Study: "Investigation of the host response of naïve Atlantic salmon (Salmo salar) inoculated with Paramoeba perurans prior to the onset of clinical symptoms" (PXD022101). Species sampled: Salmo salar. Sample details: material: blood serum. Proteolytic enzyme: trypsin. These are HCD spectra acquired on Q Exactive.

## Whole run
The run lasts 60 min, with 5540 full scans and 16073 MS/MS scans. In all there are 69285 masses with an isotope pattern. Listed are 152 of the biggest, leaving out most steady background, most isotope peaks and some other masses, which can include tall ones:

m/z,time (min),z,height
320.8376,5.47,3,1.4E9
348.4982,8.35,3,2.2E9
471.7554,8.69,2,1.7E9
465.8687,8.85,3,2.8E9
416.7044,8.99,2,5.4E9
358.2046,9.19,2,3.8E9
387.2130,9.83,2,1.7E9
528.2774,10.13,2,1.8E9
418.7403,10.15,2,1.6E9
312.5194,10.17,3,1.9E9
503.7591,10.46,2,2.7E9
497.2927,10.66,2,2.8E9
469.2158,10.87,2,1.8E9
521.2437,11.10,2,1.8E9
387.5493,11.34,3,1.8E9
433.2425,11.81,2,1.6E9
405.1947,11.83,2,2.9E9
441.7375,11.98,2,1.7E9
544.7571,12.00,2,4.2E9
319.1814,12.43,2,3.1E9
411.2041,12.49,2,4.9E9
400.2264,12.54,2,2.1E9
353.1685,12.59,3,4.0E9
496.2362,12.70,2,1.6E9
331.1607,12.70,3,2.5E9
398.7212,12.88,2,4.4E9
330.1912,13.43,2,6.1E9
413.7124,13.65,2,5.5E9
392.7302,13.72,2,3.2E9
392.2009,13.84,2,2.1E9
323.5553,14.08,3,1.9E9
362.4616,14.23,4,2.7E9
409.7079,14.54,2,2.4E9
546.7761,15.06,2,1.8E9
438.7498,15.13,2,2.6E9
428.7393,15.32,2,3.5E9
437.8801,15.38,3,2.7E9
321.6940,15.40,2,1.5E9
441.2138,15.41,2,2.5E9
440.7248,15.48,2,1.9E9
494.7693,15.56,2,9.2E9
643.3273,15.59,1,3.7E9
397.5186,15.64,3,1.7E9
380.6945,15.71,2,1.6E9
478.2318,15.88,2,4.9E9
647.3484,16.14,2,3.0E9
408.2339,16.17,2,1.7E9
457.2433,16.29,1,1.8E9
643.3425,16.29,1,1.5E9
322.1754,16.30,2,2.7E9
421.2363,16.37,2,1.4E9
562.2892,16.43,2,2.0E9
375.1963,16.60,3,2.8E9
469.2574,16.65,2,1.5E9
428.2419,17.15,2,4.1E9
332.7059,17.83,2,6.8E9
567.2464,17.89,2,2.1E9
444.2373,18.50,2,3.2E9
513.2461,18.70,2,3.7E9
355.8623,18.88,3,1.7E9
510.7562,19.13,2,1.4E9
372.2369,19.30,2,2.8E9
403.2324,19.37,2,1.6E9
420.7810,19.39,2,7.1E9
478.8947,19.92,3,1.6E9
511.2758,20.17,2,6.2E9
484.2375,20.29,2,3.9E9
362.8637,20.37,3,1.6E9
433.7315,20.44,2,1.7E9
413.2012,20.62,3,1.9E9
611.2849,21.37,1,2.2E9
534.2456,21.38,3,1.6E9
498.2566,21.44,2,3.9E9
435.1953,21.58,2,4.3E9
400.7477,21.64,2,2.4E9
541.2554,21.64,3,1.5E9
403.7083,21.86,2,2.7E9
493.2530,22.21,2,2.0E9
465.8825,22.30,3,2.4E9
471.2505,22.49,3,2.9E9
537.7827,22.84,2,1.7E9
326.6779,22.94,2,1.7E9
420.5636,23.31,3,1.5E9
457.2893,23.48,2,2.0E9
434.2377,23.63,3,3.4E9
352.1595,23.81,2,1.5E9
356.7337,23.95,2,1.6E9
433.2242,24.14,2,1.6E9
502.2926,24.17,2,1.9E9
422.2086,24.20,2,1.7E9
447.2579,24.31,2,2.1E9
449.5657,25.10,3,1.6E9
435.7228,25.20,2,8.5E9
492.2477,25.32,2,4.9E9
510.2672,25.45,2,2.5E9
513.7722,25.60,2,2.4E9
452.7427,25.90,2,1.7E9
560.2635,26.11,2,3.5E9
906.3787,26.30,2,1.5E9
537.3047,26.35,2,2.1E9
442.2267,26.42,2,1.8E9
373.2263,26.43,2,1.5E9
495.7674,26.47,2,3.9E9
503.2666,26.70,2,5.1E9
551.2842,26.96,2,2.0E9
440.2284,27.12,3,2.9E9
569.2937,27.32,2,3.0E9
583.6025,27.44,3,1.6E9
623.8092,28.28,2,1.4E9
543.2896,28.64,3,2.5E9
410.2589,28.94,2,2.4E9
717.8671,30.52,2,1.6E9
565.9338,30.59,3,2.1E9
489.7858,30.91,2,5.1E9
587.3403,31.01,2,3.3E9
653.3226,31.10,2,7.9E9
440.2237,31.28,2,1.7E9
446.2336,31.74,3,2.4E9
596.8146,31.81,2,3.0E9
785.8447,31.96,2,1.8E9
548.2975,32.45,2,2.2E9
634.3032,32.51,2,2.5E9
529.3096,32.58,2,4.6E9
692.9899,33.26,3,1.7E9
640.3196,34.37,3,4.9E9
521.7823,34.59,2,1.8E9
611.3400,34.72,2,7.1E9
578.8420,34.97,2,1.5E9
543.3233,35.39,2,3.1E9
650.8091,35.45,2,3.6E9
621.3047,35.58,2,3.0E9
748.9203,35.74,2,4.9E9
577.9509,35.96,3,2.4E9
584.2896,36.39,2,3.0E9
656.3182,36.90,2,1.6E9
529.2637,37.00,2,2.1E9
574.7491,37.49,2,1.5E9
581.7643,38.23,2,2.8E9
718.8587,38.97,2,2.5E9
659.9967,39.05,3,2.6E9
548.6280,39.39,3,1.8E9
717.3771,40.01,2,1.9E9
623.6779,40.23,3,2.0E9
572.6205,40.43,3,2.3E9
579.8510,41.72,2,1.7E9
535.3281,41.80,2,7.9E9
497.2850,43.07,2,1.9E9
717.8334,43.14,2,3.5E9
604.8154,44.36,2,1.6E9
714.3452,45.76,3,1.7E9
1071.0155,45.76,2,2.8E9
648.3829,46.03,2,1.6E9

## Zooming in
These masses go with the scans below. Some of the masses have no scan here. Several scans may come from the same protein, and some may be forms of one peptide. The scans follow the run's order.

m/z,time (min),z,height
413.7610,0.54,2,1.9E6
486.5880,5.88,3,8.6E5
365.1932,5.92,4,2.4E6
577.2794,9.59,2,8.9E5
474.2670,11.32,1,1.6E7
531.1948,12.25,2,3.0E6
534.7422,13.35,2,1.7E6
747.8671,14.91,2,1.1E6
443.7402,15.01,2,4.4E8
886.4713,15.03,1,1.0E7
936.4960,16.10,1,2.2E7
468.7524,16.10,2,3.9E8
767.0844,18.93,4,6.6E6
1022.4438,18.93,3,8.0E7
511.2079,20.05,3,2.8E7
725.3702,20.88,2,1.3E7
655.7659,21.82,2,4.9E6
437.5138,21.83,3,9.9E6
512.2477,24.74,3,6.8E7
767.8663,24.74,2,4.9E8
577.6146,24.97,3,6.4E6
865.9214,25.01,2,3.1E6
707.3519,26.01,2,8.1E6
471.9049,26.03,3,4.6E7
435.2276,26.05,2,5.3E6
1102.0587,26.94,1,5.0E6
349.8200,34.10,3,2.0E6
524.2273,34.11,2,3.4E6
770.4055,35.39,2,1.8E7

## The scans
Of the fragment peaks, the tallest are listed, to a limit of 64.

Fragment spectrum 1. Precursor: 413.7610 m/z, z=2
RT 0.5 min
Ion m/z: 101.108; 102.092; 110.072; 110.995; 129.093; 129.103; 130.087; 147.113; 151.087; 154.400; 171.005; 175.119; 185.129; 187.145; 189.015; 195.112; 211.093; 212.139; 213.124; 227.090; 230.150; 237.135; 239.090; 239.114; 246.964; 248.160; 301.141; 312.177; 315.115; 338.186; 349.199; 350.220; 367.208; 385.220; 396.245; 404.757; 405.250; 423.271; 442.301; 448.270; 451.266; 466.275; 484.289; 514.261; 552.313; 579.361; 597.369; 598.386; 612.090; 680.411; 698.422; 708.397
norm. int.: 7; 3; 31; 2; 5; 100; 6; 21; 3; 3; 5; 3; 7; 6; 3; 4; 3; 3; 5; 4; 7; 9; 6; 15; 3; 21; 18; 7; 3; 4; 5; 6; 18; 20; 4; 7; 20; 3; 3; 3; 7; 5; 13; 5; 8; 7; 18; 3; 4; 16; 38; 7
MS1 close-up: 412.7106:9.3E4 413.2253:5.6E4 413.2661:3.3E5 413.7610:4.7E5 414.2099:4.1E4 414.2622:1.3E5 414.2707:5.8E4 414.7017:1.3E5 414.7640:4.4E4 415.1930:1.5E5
First choice: KTIVHTK (confident)
Assigned peaks: 147.113 -> y1 +K; 248.160 -> y2 +T; 385.220 -> y3 +H; 484.289 -> y4 +V; 597.369 -> y5 +I; 698.422 -> y6 +T; 230.150 -> b2 +KT; 442.301 -> b4 +IV; 579.361 -> b5 +H; 680.411 -> b6 +T; 129.103 -> y1-H2O; 130.087 -> y1-NH3; 367.208 -> y3-H2O; 466.275 -> y4-H2O; 212.139 -> b2-H2O; 213.124 -> b2-NH3; 101.108 -> a1; 404.757 -> precursor-H2O(2+); 405.250 -> precursor-NH3(2+); 237.135 -> internal VH; 239.114 -> internal HT; 350.220 -> internal IVH; 451.266 -> internal TIVH; 110.072 -> imm(H)

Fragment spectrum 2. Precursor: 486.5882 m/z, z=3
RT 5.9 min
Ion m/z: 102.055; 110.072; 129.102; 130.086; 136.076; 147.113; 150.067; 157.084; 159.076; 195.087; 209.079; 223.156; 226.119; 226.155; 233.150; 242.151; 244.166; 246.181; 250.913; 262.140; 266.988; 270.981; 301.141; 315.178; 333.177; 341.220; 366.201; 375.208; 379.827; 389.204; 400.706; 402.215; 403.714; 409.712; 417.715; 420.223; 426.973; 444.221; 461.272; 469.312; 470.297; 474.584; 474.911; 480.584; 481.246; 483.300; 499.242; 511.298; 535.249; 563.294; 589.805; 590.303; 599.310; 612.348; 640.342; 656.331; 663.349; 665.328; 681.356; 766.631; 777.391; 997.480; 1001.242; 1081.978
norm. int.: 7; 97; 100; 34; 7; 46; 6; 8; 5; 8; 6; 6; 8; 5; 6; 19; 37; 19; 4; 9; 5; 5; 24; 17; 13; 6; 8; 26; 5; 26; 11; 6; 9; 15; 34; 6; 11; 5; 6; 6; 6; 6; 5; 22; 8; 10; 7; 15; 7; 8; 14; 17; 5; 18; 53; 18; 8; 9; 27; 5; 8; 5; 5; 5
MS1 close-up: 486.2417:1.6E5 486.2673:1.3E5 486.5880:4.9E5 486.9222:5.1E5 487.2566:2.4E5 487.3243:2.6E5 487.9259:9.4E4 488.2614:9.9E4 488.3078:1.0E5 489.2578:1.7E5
First choice: GTRPVEHGYKADK (confident)
Assigned peaks: 147.113 -> y1 +K; 262.140 -> y2 +D; 333.177 -> y3 +A; 461.272 -> y4 +K; 681.356 -> y6 +GY; 409.712 -> y7(2+) +H; 159.076 -> b2 +GT; 315.178 -> b3 +R; 511.298 -> b5 +PV; 640.342 -> b6 +E; 389.204 -> b7(2+) +H; 417.715 -> b8(2+) +G; 997.480 -> b9 +Y; 499.242 -> b9(2+); 563.294 -> b10(2+) +K; 656.331 -> b12(2+) +AD; 129.102 -> y1-H2O; 130.086 -> y1-NH3; 663.349 -> y6-H2O; 400.706 -> y7-H2O(2+); 589.805 -> b11-H2O(2+); 590.303 -> b11-NH3(2+); 483.300 -> a5; 612.348 -> a6; 480.584 -> precursor-H2O(3+); 195.087 -> internal HG; 420.223 -> internal GYKA; 102.055 -> imm(E); 110.072 -> imm(H); 136.076 -> imm(Y)

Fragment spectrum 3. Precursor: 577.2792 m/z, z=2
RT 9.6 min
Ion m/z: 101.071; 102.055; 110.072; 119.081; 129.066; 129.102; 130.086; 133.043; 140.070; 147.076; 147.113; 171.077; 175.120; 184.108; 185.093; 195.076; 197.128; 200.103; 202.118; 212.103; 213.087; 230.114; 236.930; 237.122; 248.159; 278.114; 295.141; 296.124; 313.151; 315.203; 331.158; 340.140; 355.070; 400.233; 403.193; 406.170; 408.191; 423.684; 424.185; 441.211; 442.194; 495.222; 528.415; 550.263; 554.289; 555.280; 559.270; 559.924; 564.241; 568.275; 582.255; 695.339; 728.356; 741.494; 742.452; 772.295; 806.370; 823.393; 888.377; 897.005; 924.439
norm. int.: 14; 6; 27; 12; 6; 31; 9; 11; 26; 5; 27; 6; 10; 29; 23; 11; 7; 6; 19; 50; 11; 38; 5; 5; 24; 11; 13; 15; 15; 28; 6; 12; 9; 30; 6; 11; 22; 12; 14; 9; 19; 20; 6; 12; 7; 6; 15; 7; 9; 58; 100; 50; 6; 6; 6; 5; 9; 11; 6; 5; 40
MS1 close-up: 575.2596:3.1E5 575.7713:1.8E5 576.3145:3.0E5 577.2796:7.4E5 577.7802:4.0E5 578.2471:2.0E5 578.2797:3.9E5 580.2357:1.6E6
First choice: QTTQISSC(+57.02)TK (confident)
Assigned peaks: 147.113 -> y1 +K; 248.159 -> y2 +T; 408.191 -> y3 +C(+57.02); 495.222 -> y4 +S; 582.255 -> y5 +S; 695.339 -> y6 +I; 823.393 -> y7 +Q; 924.439 -> y8 +T; 230.114 -> b2 +QT; 331.158 -> b3 +T; 129.102 -> y1-H2O; 130.086 -> y1-NH3; 564.241 -> y5-H2O; 806.370 -> y7-NH3; 403.193 -> y7-H2O(2+); 212.103 -> b2-H2O; 213.087 -> b2-NH3; 313.151 -> b3-H2O; 441.211 -> b4-H2O; 442.194 -> b4-NH3; 554.289 -> b5-H2O; 555.280 -> b5-NH3; 728.356 -> b7-H2O; 888.377 -> b8-H2O; 101.071 -> a1; 202.118 -> a2; 568.275 -> precursor-H2O(2+); 133.043 -> imm(C(cam))

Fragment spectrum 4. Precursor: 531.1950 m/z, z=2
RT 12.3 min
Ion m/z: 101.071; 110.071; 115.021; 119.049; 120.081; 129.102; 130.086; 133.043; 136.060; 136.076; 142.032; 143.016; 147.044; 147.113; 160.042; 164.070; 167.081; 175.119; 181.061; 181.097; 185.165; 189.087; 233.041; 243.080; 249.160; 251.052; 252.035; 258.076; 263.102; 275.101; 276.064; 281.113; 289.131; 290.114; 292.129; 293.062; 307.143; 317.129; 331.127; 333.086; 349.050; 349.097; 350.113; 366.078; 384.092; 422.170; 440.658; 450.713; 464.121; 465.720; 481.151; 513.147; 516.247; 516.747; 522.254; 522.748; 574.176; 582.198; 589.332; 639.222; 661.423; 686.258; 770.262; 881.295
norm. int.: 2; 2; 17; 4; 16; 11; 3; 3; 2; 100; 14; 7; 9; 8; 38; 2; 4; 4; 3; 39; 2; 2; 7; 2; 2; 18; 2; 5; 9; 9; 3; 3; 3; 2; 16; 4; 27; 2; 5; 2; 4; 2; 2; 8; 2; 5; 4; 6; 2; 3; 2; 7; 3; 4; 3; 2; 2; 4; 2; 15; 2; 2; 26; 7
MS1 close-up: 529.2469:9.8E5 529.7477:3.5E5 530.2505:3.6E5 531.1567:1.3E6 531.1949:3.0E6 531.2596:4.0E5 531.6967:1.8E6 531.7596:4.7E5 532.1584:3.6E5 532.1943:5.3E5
First choice: YQMGC(+57.02)DC(+57.02)K (confident)
Assigned peaks: 147.113 -> y1 +K; 307.143 -> y2 +C(+57.02); 422.170 -> y3 +D; 582.198 -> y4 +C(+57.02); 639.222 -> y5 +G; 770.262 -> y6 +M; 292.129 -> b2 +YQ; 129.102 -> y1-H2O; 130.086 -> y1-NH3; 289.131 -> y2-H2O; 290.114 -> y2-NH3; 881.295 -> y7-NH3; 440.658 -> y7-H2O(2+); 275.101 -> b2-NH3; 276.064 -> internal C(+57.02)D; 317.129 -> internal QMG; 333.086 -> internal GC(+57.02)D; 349.097 -> internal MGC(+57.02); 101.071 -> imm(Q); 133.043 -> imm(C(cam)); 136.076 -> imm(Y)

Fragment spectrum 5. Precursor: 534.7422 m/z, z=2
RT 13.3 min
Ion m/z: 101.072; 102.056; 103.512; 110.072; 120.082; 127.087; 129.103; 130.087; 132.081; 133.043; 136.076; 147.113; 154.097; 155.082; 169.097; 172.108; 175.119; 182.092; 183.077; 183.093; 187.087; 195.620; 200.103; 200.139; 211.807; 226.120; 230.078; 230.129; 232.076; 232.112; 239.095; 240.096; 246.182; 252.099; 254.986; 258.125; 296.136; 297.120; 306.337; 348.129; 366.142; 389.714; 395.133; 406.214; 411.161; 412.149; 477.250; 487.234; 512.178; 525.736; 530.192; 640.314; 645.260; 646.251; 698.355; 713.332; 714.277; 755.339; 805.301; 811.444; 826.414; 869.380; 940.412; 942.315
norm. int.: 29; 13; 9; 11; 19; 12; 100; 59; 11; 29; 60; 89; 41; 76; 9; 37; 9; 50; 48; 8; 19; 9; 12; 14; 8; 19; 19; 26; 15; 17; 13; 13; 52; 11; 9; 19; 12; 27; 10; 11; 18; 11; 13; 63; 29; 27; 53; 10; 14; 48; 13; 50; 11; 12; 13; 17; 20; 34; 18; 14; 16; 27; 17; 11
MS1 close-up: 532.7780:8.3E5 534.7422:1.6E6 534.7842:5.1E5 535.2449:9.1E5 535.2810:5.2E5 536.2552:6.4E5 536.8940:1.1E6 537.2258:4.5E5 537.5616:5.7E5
First choice: QANDYAC(+57.02)VK (confident)
Assigned peaks: 147.113 -> y1 +K; 246.182 -> y2 +V; 406.214 -> y3 +C(+57.02); 477.250 -> y4 +A; 640.314 -> y5 +Y; 755.339 -> y6 +D; 869.380 -> y7 +N; 940.412 -> y8 +A; 200.103 -> b2 +QA; 129.103 -> y1-H2O; 130.087 -> y1-NH3; 182.092 -> b2-H2O; 183.077 -> b2-NH3; 296.136 -> b3-H2O; 297.120 -> b3-NH3; 411.161 -> b4-H2O; 412.149 -> b4-NH3; 645.260 -> b6-H2O; 646.251 -> b6-NH3; 805.301 -> b7-H2O; 101.072 -> a1; 172.108 -> a2; 525.736 -> precursor-H2O(2+); 230.078 -> internal ND; 232.076 -> internal AC(+57.02); 133.043 -> imm(C(cam)); 136.076 -> imm(Y)

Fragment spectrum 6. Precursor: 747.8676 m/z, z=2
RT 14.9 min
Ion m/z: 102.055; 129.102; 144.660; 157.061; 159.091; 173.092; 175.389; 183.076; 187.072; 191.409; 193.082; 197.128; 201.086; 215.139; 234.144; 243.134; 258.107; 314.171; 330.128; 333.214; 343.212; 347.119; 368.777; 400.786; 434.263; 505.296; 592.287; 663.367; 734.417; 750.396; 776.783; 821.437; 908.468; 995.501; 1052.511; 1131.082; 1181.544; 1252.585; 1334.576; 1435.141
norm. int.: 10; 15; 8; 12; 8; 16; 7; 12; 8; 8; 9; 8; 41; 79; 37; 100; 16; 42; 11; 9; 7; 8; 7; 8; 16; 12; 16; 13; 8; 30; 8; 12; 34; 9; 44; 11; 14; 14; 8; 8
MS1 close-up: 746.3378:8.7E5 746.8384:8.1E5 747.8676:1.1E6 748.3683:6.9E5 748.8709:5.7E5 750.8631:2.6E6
First choice: LEAEGSSASSAATVSK (confident)
Assigned peaks: 234.144 -> y2 +SK; 333.214 -> y3 +V; 434.263 -> y4 +T; 505.296 -> y5 +A; 663.367 -> y7 +SA; 750.396 -> y8 +S; 821.437 -> y9 +A; 908.468 -> y10 +S; 995.501 -> y11 +S; 1052.511 -> y12 +G; 243.134 -> b2 +LE; 314.171 -> b3 +A; 129.102 -> y1-H2O; 215.139 -> a2; 173.092 -> internal AT; 183.076 -> internal EA-H2O; 187.072 -> internal EG; 201.086 -> internal EA; 258.107 -> internal AEG; 330.128 -> internal EAE; 102.055 -> imm(E)

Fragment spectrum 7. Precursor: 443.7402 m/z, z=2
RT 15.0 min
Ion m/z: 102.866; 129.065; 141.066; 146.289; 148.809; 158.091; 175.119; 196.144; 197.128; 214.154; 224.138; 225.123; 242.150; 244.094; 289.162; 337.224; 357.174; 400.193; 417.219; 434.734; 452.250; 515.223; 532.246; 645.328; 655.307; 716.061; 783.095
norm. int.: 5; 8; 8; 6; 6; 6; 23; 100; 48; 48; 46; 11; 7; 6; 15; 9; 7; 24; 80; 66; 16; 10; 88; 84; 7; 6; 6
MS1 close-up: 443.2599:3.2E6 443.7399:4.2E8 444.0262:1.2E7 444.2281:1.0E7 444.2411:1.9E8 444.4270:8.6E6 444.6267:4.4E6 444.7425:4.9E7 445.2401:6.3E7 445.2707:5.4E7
First choice: QLLDQNR (confident)
Assigned peaks: 175.119 -> y1 +R; 289.162 -> y2 +N; 417.219 -> y3 +Q; 532.246 -> y4 +D; 645.328 -> y5 +L; 242.150 -> b2 +QL; 158.091 -> y1-NH3; 400.193 -> y3-NH3; 515.223 -> y4-NH3; 224.138 -> b2-H2O; 225.123 -> b2-NH3; 337.224 -> b3-H2O; 452.250 -> b4-H2O; 214.154 -> a2; 434.734 -> precursor-H2O(2+); 244.094 -> internal DQ; 357.174 -> internal LDQ

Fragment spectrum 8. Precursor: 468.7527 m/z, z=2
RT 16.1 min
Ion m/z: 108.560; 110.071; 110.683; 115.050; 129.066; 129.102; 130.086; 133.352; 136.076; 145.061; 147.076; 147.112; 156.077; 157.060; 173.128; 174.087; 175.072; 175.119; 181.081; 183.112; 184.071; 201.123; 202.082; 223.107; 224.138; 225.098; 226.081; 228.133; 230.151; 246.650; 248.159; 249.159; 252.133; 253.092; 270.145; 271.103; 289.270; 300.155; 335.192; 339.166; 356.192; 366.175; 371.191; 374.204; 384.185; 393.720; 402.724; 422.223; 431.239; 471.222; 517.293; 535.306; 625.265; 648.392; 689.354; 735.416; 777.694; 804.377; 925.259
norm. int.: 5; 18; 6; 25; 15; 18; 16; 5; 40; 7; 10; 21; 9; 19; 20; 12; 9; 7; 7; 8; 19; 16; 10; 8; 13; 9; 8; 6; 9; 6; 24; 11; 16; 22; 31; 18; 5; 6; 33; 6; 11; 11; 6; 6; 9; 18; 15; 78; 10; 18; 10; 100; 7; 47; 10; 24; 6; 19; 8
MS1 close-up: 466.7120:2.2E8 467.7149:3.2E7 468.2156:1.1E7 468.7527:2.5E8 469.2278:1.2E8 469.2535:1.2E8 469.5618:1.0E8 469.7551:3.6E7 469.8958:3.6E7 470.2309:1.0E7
First choice: GGSSLLSSTK (confident)
Assigned peaks: 147.112 -> y1 +K; 248.159 -> y2 +T; 335.192 -> y3 +S; 422.223 -> y4 +S; 535.306 -> y5 +L; 648.392 -> y6 +L; 735.416 -> y7 +S; 115.050 -> b2 +GG; 202.082 -> b3 +S; 129.102 -> y1-H2O; 130.086 -> y1-NH3; 230.151 -> y2-H2O; 517.293 -> y5-H2O; 402.724 -> y8-H2O(2+); 431.239 -> y9-H2O(2+); 184.071 -> b3-H2O; 271.103 -> b4-H2O; 384.185 -> b5-H2O; 174.087 -> a3; 145.061 -> internal GS; 147.076 -> internal SS-CO; 157.060 -> internal SS-H2O; 173.128 -> internal SL-CO; 175.072 -> internal SS; 183.112 -> internal SL-H2O; 201.123 -> internal SL

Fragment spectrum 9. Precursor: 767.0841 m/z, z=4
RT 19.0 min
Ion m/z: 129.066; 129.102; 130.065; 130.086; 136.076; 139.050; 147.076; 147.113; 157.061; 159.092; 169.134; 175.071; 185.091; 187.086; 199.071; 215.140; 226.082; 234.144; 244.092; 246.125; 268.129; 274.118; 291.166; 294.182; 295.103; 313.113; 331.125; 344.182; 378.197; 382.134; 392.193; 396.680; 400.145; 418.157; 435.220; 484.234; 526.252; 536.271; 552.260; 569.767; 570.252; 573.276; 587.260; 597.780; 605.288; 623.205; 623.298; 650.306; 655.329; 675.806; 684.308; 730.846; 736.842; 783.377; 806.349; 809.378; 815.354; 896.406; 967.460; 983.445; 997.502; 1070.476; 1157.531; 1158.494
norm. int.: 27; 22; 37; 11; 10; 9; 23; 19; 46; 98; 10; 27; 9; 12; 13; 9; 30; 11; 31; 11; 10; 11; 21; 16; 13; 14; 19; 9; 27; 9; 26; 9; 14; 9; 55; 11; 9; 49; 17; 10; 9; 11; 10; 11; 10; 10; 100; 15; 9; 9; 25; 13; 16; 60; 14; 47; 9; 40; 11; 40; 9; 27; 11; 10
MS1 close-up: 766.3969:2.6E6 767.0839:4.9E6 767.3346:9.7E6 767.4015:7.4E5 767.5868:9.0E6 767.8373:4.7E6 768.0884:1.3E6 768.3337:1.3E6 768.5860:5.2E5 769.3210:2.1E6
First choice: VPGTHYQPSTSGSSSSSSSSSSSSWSTGSGSK (fairly confident)
Assigned peaks: 147.113 -> y1 +K; 234.144 -> y2 +S; 291.166 -> y3 +G; 378.197 -> y4 +S; 435.220 -> y5 +G; 536.271 -> y6 +T; 623.298 -> y7 +S; 809.378 -> y8 +W; 896.406 -> y9 +S; 983.445 -> y10 +S; 1070.476 -> y11 +S; 655.329 -> b6; 783.377 -> b7 +Q; 392.193 -> b7(2+); 967.460 -> b9 +PS; 484.234 -> b9(2+); 650.306 -> b13(2+); 129.102 -> y1-H2O; 130.086 -> y1-NH3; 605.288 -> y7-H2O; 396.680 -> y8-NH3(2+); 570.252 -> y12-H2O(2+); 526.252 -> b10-NH3(2+); 569.767 -> b11-NH3(2+); 597.780 -> b12-H2O(2+); 815.354 -> b17-H2O(2+); 169.134 -> a2; 147.076 -> internal SS-CO; 157.061 -> internal SS-H2O; 175.071 -> internal SS; 185.091 -> internal PS; 246.125 -> internal SW-CO; 274.118 -> internal SW; 684.308 -> internal PGTHYQ; 136.076 -> imm(Y); 159.092 -> imm(W)

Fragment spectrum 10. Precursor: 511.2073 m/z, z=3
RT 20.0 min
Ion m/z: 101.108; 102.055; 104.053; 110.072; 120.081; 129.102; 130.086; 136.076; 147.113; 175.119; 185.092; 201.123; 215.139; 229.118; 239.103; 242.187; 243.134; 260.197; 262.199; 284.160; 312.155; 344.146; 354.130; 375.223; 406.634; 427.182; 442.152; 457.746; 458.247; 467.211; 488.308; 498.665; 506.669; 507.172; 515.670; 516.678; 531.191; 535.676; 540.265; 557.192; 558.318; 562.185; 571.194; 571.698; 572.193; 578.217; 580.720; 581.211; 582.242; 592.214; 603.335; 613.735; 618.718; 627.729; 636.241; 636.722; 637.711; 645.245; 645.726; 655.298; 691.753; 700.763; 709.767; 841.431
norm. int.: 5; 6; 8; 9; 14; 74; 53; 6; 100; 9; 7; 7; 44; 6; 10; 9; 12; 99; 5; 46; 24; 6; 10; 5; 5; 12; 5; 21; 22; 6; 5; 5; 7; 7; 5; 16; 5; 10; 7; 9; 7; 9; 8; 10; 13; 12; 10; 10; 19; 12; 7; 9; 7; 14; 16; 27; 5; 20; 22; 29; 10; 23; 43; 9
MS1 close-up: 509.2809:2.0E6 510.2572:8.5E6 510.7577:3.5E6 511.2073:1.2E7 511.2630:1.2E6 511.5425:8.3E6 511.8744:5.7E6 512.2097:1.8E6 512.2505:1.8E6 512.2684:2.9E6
First choice: IEEVSSGPGC(+57.02)EAMK with a calcium ion in place of two protons (+37.947 Da); the site is not settled (tentative)
Assigned peaks: 147.113 -> y1 +K; 531.191 -> y10(2+); 580.720 -> y11(2+) +V; 645.245 -> y12(2+) +E; 709.767 -> y13(2+) +E; 243.134 -> b2 +IE; 129.102 -> y1-H2O; 130.086 -> y1-NH3; 636.241 -> y12-H2O(2+); 700.763 -> y13-H2O(2+); 540.265 -> b5-H2O; 215.139 -> a2; 101.108 -> imm(K); 102.055 -> imm(E); 104.053 -> imm(M)

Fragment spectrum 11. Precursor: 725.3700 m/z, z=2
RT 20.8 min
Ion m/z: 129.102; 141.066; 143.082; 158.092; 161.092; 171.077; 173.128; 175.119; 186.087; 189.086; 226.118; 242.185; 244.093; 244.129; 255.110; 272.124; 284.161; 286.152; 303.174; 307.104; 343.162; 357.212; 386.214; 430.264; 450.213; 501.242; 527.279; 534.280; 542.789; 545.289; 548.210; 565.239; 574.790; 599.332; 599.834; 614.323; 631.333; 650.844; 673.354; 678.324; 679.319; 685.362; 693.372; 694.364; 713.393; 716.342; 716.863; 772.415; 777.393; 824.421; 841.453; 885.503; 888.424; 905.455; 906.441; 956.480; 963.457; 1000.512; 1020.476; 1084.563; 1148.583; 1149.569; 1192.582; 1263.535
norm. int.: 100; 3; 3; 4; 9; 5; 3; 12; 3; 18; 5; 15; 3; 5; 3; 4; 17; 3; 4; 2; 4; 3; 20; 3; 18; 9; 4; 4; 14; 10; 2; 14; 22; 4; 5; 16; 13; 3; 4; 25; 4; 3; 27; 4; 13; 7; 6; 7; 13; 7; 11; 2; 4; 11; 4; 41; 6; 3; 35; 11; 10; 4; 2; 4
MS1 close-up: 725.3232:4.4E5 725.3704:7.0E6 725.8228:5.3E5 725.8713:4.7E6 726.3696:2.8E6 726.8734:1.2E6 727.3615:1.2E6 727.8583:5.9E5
First choice: TSIKDQVIDM(+15.99)QR (confident)
Assigned peaks: 175.119 -> y1 +R; 303.174 -> y2 +Q; 450.213 -> y3 +M(+15.99); 565.239 -> y4 +D; 678.324 -> y5 +I; 777.393 -> y6 +V; 905.455 -> y7 +Q; 1020.476 -> y8 +D; 1148.583 -> y9 +K; 574.790 -> y9(2+); 631.333 -> y10(2+) +I; 189.086 -> b2 +TS; 430.264 -> b4 +IK; 545.289 -> b5 +D; 673.354 -> b6 +Q; 772.415 -> b7 +V; 885.503 -> b8 +I; 158.092 -> y1-NH3; 286.152 -> y2-NH3; 386.214 -> y3-CH4SO; 501.242 -> y4-CH4SO; 548.210 -> y4-NH3; 614.323 -> y5-CH4SO; 713.393 -> y6-CH4SO; 841.453 -> y7-CH4SO; 888.424 -> y7-NH3; 956.480 -> y8-CH4SO; 542.789 -> y9-CH4SO(2+); 599.332 -> y10-CH4SO(2+); 171.077 -> b2-H2O; 284.161 -> b3-H2O; 527.279 -> b5-H2O; 161.092 -> a2; 693.372 -> precursor-CH4SO(2+); 716.863 -> precursor-NH3(2+); 242.185 -> internal IK; 244.093 -> internal DQ; 244.129 -> internal KD; 343.162 -> internal DQV; 357.212 -> internal IKD; 599.834 -> y10-CH4SO(2+) M+1

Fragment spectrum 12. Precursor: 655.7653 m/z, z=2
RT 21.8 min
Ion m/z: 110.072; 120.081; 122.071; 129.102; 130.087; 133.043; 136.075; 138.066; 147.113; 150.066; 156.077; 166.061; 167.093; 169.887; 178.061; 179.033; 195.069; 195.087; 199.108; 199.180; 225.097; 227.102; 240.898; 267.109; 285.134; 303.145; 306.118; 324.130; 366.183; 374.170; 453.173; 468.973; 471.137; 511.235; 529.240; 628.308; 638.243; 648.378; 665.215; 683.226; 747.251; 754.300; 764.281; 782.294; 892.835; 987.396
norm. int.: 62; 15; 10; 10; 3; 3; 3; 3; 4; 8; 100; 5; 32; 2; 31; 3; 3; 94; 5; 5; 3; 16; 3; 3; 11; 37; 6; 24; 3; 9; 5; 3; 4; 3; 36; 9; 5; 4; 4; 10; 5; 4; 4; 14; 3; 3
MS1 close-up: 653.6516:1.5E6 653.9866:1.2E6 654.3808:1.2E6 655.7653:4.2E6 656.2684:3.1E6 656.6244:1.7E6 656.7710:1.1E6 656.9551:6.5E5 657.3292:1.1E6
First choice: GHEEDDVPEFH (confident)
Assigned peaks: 156.077 -> y1 +H; 303.145 -> y2 +F; 529.240 -> y4 +PE; 628.308 -> y5 +V; 987.396 -> y8 +EDD; 195.087 -> b2 +GH; 324.130 -> b3 +E; 453.173 -> b4 +E; 683.226 -> b6 +DD; 782.294 -> b7 +V; 138.066 -> y1-H2O; 285.134 -> y2-H2O; 306.118 -> b3-H2O; 665.215 -> b6-H2O; 764.281 -> b7-H2O; 167.093 -> a2; 754.300 -> a7; 199.108 -> internal PE-CO; 227.102 -> internal PE; 267.109 -> internal HE; 374.170 -> internal PEF; 110.072 -> imm(H); 120.081 -> imm(F)

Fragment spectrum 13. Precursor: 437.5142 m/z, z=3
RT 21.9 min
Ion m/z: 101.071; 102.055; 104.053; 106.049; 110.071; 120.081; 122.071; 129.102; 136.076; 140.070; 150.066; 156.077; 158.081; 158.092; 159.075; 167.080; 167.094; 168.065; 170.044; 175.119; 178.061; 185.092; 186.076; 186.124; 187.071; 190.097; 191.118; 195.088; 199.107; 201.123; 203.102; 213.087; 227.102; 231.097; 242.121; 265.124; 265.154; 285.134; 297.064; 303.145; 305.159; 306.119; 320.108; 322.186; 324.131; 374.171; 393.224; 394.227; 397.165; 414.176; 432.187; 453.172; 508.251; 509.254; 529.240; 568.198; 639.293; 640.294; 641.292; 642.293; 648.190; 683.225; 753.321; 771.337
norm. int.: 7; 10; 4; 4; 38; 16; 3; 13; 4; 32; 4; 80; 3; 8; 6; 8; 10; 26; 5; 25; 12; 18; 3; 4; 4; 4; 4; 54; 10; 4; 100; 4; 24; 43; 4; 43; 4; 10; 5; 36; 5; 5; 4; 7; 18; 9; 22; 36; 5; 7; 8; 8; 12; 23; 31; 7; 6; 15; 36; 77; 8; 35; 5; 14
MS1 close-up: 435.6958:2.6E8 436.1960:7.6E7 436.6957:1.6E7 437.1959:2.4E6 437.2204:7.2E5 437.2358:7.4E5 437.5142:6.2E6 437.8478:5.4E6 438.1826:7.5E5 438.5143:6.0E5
The same neutral mass as scan 12, at another charge and at about the same time. Shared peaks include that scan's b2, b3, b4, b6, y1, y2 and y4.
First choice: GHEEDDVPEFH (confident)
Assigned peaks: 156.077 -> y1 +H; 303.145 -> y2 +F; 432.187 -> y3 +E; 529.240 -> y4 +P; 265.124 -> y4(2+); 195.088 -> b2 +GH; 324.131 -> b3 +E; 453.172 -> b4 +E; 568.198 -> b5 +D; 683.225 -> b6 +D; 285.134 -> y2-H2O; 414.176 -> y3-H2O; 306.119 -> b3-H2O; 167.094 -> a2; 374.171 -> internal PEF; 102.055 -> imm(E); 110.071 -> imm(H); 120.081 -> imm(F)

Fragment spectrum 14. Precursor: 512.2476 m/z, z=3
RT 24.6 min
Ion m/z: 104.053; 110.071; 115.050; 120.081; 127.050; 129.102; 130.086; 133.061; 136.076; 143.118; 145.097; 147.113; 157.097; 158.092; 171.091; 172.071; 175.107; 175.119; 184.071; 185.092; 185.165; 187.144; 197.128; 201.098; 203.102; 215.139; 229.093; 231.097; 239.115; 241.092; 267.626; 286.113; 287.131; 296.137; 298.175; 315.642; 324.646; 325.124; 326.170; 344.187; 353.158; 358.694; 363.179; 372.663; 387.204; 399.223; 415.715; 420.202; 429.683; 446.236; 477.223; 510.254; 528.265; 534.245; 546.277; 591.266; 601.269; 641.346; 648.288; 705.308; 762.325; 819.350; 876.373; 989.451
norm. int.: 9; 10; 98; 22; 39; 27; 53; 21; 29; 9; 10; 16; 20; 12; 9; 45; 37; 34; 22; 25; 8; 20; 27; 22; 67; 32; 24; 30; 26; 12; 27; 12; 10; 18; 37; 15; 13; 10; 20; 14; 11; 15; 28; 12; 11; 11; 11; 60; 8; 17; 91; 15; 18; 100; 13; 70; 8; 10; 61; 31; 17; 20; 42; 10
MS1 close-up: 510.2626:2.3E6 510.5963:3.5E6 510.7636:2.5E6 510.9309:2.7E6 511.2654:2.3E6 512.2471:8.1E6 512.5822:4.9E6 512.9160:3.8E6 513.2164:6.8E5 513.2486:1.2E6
First choice: TTITELGGGGGGGGGGMR (confident)
Assigned peaks: 175.119 -> y1 +R; 363.179 -> y3 +GM; 420.202 -> y4 +G; 477.223 -> y5 +G; 239.115 -> y5(2+); 534.245 -> y6 +G; 267.626 -> y6(2+); 591.266 -> y7 +G; 296.137 -> y7(2+); 648.288 -> y8 +G; 324.646 -> y8(2+); 705.308 -> y9 +G; 353.158 -> y9(2+); 762.325 -> y10 +G; 819.350 -> y11 +G; 876.373 -> y12 +G; 989.451 -> y13 +L; 203.102 -> b2 +TT; 546.277 -> b5 +ITE; 158.092 -> y1-NH3; 601.269 -> y15-H2O(2+); 185.092 -> b2-H2O; 298.175 -> b3-H2O; 399.223 -> b4-H2O; 528.265 -> b5-H2O; 641.346 -> b6-H2O; 175.107 -> a2; 115.050 -> internal GG; 172.071 -> internal GGG; 187.144 -> internal TI-CO; 197.128 -> internal TI-H2O; 215.139 -> internal TI; 229.093 -> internal GGGG; 231.097 -> internal TE; 104.053 -> imm(M)

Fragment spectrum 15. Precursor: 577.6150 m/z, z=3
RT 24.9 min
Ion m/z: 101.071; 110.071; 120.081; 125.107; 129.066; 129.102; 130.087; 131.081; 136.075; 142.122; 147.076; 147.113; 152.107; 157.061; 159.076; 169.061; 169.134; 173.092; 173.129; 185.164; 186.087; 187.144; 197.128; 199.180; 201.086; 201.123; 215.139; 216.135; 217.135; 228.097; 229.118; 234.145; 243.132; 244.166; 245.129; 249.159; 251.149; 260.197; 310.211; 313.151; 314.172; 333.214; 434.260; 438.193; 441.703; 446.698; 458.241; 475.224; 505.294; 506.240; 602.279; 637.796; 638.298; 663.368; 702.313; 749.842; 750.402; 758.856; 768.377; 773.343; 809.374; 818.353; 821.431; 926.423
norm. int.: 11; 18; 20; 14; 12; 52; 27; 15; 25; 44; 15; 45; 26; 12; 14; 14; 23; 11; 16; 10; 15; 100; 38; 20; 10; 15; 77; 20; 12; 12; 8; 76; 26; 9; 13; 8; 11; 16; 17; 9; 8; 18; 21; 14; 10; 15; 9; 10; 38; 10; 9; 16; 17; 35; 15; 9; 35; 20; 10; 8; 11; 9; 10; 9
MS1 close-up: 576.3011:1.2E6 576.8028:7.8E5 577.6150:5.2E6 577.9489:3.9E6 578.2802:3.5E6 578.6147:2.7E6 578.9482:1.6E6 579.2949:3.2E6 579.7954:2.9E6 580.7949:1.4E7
Relative to scan 6, this peptide measures about 236.10 Da heavier. Recurring here: scan 6's y2, y3, y4, y5, y7, y8 and y9.
First choice: LTLEAEGSSASSAATVSK plus a sodium ion in place of a proton (+21.982 Da), site not determined (fairly confident)
Assigned peaks: 147.113 -> y1 +K; 234.145 -> y2 +S; 333.214 -> y3 +V; 434.260 -> y4 +T; 505.294 -> y5 +A; 663.368 -> y7 +SA; 750.402 -> y8 +S; 821.431 -> y9 +A; 602.279 -> y13(2+); 637.796 -> y14(2+) +A; 702.313 -> y15(2+) +E; 758.856 -> y16(2+) +L; 506.240 -> y16(3+); 809.374 -> y17(2+) +T; 215.139 -> b2 +LT; 129.102 -> y1-H2O; 130.087 -> y1-NH3; 216.135 -> y2-H2O; 749.842 -> y16-H2O(2+); 197.128 -> b2-H2O; 310.211 -> b3-H2O; 187.144 -> a2; 131.081 -> internal SA-CO; 159.076 -> internal SA; 173.092 -> internal AT; 173.129 -> internal TV-CO; 201.086 -> internal EA; 201.123 -> internal TV; 243.132 -> internal LE; 314.172 -> internal LEA; 638.298 -> y14(2+) M+1

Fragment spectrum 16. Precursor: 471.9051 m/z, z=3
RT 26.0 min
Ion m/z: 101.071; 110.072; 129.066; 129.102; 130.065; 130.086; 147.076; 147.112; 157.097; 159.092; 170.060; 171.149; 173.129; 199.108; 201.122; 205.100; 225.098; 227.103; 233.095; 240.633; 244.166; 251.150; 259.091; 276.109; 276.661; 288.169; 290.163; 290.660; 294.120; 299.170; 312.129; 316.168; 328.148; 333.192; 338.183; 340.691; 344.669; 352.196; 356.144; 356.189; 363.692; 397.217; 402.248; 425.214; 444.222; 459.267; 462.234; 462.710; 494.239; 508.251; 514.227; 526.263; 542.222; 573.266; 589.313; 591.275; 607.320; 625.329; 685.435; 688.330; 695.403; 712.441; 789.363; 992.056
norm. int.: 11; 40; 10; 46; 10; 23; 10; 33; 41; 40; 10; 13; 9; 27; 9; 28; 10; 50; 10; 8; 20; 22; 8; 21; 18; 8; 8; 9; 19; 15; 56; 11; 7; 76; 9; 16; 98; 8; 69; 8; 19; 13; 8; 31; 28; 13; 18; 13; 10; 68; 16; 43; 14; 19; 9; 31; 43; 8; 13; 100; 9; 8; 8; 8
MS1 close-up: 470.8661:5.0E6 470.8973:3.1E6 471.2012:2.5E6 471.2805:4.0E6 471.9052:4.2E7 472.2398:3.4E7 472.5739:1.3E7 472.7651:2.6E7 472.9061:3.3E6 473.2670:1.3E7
First choice: SSHLTVTPEEWK (confident)
Assigned peaks: 147.112 -> y1 +K; 333.192 -> y2 +W; 462.234 -> y3 +E; 591.275 -> y4 +E; 688.330 -> y5 +P; 344.669 -> y5(2+); 312.129 -> b3 +SSH; 425.214 -> b4 +L; 526.263 -> b5 +T; 625.329 -> b6 +V; 363.692 -> b7(2+) +T; 129.102 -> y1-H2O; 130.086 -> y1-NH3; 316.168 -> y2-NH3; 444.222 -> y3-H2O; 573.266 -> y4-H2O; 294.120 -> b3-H2O; 508.251 -> b5-H2O; 607.320 -> b6-H2O; 147.076 -> a2; 397.217 -> a4; 173.129 -> internal TV-CO; 199.108 -> internal TP; 201.122 -> internal TV; 225.098 -> internal SH; 227.103 -> internal PE; 251.150 -> internal HL; 259.091 -> internal EE; 328.148 -> internal TPE; 338.183 -> internal SHL; 352.196 -> internal HLT; 356.144 -> internal PEE; 542.222 -> internal PEEW; 110.072 -> imm(H); 159.092 -> imm(W)

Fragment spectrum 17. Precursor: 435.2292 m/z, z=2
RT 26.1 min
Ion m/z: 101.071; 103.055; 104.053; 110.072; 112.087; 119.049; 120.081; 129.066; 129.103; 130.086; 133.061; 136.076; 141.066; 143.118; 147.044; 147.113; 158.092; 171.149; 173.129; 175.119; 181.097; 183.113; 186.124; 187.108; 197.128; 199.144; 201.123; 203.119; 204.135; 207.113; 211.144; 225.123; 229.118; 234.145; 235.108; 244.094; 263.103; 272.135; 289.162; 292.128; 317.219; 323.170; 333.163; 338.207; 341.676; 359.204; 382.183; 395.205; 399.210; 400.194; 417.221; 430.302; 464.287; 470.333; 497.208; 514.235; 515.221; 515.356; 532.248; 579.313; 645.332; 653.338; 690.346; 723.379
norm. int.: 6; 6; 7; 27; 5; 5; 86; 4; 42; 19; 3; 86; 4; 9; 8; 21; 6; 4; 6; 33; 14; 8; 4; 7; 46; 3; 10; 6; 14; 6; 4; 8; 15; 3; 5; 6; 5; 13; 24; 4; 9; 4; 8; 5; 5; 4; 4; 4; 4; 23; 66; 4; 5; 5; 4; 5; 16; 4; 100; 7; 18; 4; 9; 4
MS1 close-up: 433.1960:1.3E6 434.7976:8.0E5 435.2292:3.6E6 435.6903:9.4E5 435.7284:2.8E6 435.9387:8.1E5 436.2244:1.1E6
Against scan 7, this peptide measures about 17.02 Da lighter. The peaks in common include scan 7's y1, y2, y3, y4 and y5. Moved by the same mass: scan 7's b2 to 225.123.
First choice: Q(-17.03)LLDQNR (leaning)
Assigned peaks: 175.119 -> y1 +R; 289.162 -> y2 +N; 417.221 -> y3 +Q; 532.248 -> y4 +D; 645.332 -> y5 +L; 323.170 -> y5(2+); 225.123 -> b2 +Q(-17.03)L; 338.207 -> b3 +L; 158.092 -> y1-NH3; 272.135 -> y2-NH3; 399.210 -> y3-H2O; 400.194 -> y3-NH3; 514.235 -> y4-H2O; 515.221 -> y4-NH3; 207.113 -> b2-H2O; 197.128 -> a2; 201.123 -> internal LD-CO; 229.118 -> internal LD; 244.094 -> internal DQ; 101.071 -> imm(Q); 112.087 -> imm(R-NH3)

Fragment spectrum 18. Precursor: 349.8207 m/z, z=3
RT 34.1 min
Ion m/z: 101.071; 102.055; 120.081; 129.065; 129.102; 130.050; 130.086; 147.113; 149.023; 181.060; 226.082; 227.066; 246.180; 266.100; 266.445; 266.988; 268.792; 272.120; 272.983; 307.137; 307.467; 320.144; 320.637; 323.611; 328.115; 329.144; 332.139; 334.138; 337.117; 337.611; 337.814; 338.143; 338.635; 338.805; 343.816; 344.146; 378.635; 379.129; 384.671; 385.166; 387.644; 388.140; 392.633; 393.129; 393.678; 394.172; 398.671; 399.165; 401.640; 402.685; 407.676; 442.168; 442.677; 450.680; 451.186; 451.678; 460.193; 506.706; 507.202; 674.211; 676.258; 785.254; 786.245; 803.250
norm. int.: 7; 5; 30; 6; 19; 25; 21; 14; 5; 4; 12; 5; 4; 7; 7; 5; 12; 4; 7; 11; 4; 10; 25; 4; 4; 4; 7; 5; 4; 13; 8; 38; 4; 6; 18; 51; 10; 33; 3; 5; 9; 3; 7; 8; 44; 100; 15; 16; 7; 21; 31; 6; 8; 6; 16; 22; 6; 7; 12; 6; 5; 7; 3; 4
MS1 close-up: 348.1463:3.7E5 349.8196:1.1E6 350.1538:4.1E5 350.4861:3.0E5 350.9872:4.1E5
First choice: QDFFPEVK and a calcium ion in place of two protons (+37.947 Da), position not fixed by the fragments (fairly confident)
Assigned peaks: 147.113 -> y1 +K; 246.180 -> y2 +V; 329.144 -> y5(2+) +FPE(+37.95); 402.685 -> y6(2+) +F; 268.792 -> y6(3+); 460.193 -> y7(2+) +D; 129.102 -> y1-H2O; 130.086 -> y1-NH3; 320.144 -> y5-H2O(2+); 320.637 -> y5-NH3(2+); 393.678 -> y6-H2O(2+); 394.172 -> y6-NH3(2+); 451.186 -> y7-H2O(2+); 451.678 -> y7-NH3(2+); 226.082 -> b2-H2O; 227.066 -> b2-NH3; 785.254 -> b6-NH3; 101.071 -> a1; 343.816 -> precursor-H2O(3+); 344.146 -> precursor-NH3(3+); 120.081 -> imm(F)

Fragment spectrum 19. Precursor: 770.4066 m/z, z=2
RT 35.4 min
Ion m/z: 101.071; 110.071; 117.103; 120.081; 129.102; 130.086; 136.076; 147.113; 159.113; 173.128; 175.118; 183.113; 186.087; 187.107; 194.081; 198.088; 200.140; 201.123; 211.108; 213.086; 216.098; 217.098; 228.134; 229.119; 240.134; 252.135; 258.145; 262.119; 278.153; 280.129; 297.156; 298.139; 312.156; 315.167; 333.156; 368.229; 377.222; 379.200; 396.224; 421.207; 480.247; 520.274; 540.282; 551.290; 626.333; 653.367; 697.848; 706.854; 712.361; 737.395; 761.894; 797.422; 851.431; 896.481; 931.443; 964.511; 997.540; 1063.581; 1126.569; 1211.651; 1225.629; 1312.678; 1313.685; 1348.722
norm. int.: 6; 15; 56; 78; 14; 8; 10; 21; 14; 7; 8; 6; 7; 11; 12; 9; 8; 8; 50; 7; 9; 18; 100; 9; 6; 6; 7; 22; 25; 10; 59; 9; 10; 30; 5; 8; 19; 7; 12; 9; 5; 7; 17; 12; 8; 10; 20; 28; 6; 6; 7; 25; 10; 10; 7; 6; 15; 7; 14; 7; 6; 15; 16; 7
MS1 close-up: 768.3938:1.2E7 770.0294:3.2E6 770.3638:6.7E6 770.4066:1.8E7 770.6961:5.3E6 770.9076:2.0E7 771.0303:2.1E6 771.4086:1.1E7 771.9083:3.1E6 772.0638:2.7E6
First choice: VQSVETVGSLYVMK (confident)
Assigned peaks: 147.113 -> y1 +K; 278.153 -> y2 +M; 377.222 -> y3 +V; 540.282 -> y4 +Y; 653.367 -> y5 +L; 797.422 -> y7 +GS; 896.481 -> y8 +V; 997.540 -> y9 +T; 1126.569 -> y10 +E; 1225.629 -> y11 +V; 1312.678 -> y12 +S; 228.134 -> b2 +VQ; 315.167 -> b3 +S; 129.102 -> y1-H2O; 130.086 -> y1-NH3; 712.361 -> y13-NH3(2+); 211.108 -> b2-NH3; 297.156 -> b3-H2O; 298.139 -> b3-NH3; 396.224 -> b4-H2O; 200.140 -> a2; 761.894 -> precursor-NH3(2+); 159.113 -> internal SV-CO; 173.128 -> internal TV-CO; 183.113 -> internal TV-H2O; 187.107 -> internal SV; 198.088 -> internal QS-H2O; 201.123 -> internal TV; 216.098 -> internal QS; 229.119 -> internal VE; 240.134 -> internal TVG-H2O; 258.145 -> internal TVG; 421.207 -> internal GSLY; 101.071 -> imm(Q); 136.076 -> imm(Y); 1313.685 -> y12 M+1
Probable co-eluting peptide: FNADSDSSHHFVLNSVGFATR, 3+, precursor 770.03. Ions: 175.118 -> y1; 262.119 -> b2; 333.156 -> b3; 551.290 -> y5; 737.395 -> y7; 851.431 -> y8; 1063.581 -> y10

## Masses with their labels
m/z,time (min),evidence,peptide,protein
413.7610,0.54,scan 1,KTIVHTK,Fibrinogen alpha chain (A0A1S3N9Y0)
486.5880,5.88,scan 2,GTRPVEHGYKADK,Fibrinogen alpha chain (A0A1S3N9Y0)
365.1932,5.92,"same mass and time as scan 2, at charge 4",GTRPVEHGYKADK,Fibrinogen alpha chain (A0A1S3N9Y0)
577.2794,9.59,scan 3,QTTQISSC(+57.02)TK,Fibrinogen alpha chain (A0A1S3N9Y0)
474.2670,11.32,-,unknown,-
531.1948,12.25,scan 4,YQMGC(+57.02)DC(+57.02)K,TIMP2
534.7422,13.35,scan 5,QANDYAC(+57.02)VK,TIMP2
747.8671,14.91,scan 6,LEAEGSSASSAATVSK,Fibrinogen alpha chain (A0A1S3N9Y0)
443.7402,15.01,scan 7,QLLDQNR,Fibrinogen alpha chain (A0A1S3N9Y0)
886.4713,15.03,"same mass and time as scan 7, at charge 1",QLLDQNR,Fibrinogen alpha chain (A0A1S3N9Y0)
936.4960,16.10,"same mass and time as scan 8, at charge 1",GGSSLLSSTK,Fibrinogen alpha chain (A0A1S3N9Y0)
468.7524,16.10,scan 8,GGSSLLSSTK,Fibrinogen alpha chain (A0A1S3N9Y0)
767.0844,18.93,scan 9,VPGTHYQPSTSGSSSSSSSSSSSSWSTGSGSK,Fibrinogen alpha chain (A0A1S3N9Y0)
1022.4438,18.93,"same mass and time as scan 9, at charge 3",VPGTHYQPSTSGSSSSSSSSSSSSWSTGSGSK,Fibrinogen alpha chain (A0A1S3N9Y0)
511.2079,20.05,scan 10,"IEEVSSGPGC(+57.02)EAMK plus a calcium ion in place of two protons (+37.947 Da), site not determined (only a guess)","Fibrinogen alpha chain (A0A1S3N9Y0), if the peptide is right"
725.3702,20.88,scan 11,TSIKDQVIDM(+15.99)QR,Fibrinogen alpha chain (A0A1S3N9Y0)
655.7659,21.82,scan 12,GHEEDDVPEFH,Fibrinogen alpha chain (A0A1S3N9Y0)
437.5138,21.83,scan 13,GHEEDDVPEFH,Fibrinogen alpha chain (A0A1S3N9Y0)
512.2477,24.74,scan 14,TTITELGGGGGGGGGGMR,Fibrinogen alpha chain (A0A1S3N9Y0)
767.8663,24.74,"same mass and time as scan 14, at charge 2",TTITELGGGGGGGGGGMR,Fibrinogen alpha chain (A0A1S3N9Y0)
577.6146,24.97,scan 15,LTLEAEGSSASSAATVSK with a sodium ion in place of a proton (+21.982 Da); the site is not settled,Fibrinogen alpha chain (A0A1S3N9Y0)
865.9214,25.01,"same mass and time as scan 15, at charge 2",LTLEAEGSSASSAATVSK with a sodium ion in place of a proton (+21.982 Da); the site is not settled,Fibrinogen alpha chain (A0A1S3N9Y0)
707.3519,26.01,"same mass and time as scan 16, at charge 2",SSHLTVTPEEWK,Sasa-ULA
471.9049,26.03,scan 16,SSHLTVTPEEWK,Sasa-ULA
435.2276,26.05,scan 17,Q(-17.03)LLDQNR (uncertain),"Fibrinogen alpha chain (A0A1S3N9Y0), if the peptide is right"
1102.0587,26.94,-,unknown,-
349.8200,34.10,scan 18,"QDFFPEVK and a calcium ion in place of two protons (+37.947 Da), position not fixed by the fragments",Fibrinogen alpha chain (A0A1S3N9Y0)
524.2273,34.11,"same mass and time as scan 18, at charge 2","QDFFPEVK and a calcium ion in place of two protons (+37.947 Da), position not fixed by the fragments",Fibrinogen alpha chain (A0A1S3N9Y0)
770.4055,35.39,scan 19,VQSVETVGSLYVMK,Fibrinogen alpha chain (A0A1S3N9Y0)

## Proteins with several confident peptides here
- Scans 1, 2, 3, 6, 7, 8, 9, 11, 12, 13, 14, 15, 18 and 19: 13 peptides of Fibrinogen alpha chain (LOC106578169, A0A1S3N9Y0). These scans cover residues 30-42, 87-93, 154-165, 209-222, 245-252, 256-305, 310-327, 359-368, 372-378, 436-445 and 468-478 of its 503 residues. Scans 10 and 17 may belong here too.
- Scans 4 and 5: 2 peptides of Metalloproteinase inhibitor 2 (TIMP2, B9EQA7). These scans cover residues 147-154 and 186-194 of its 219 residues.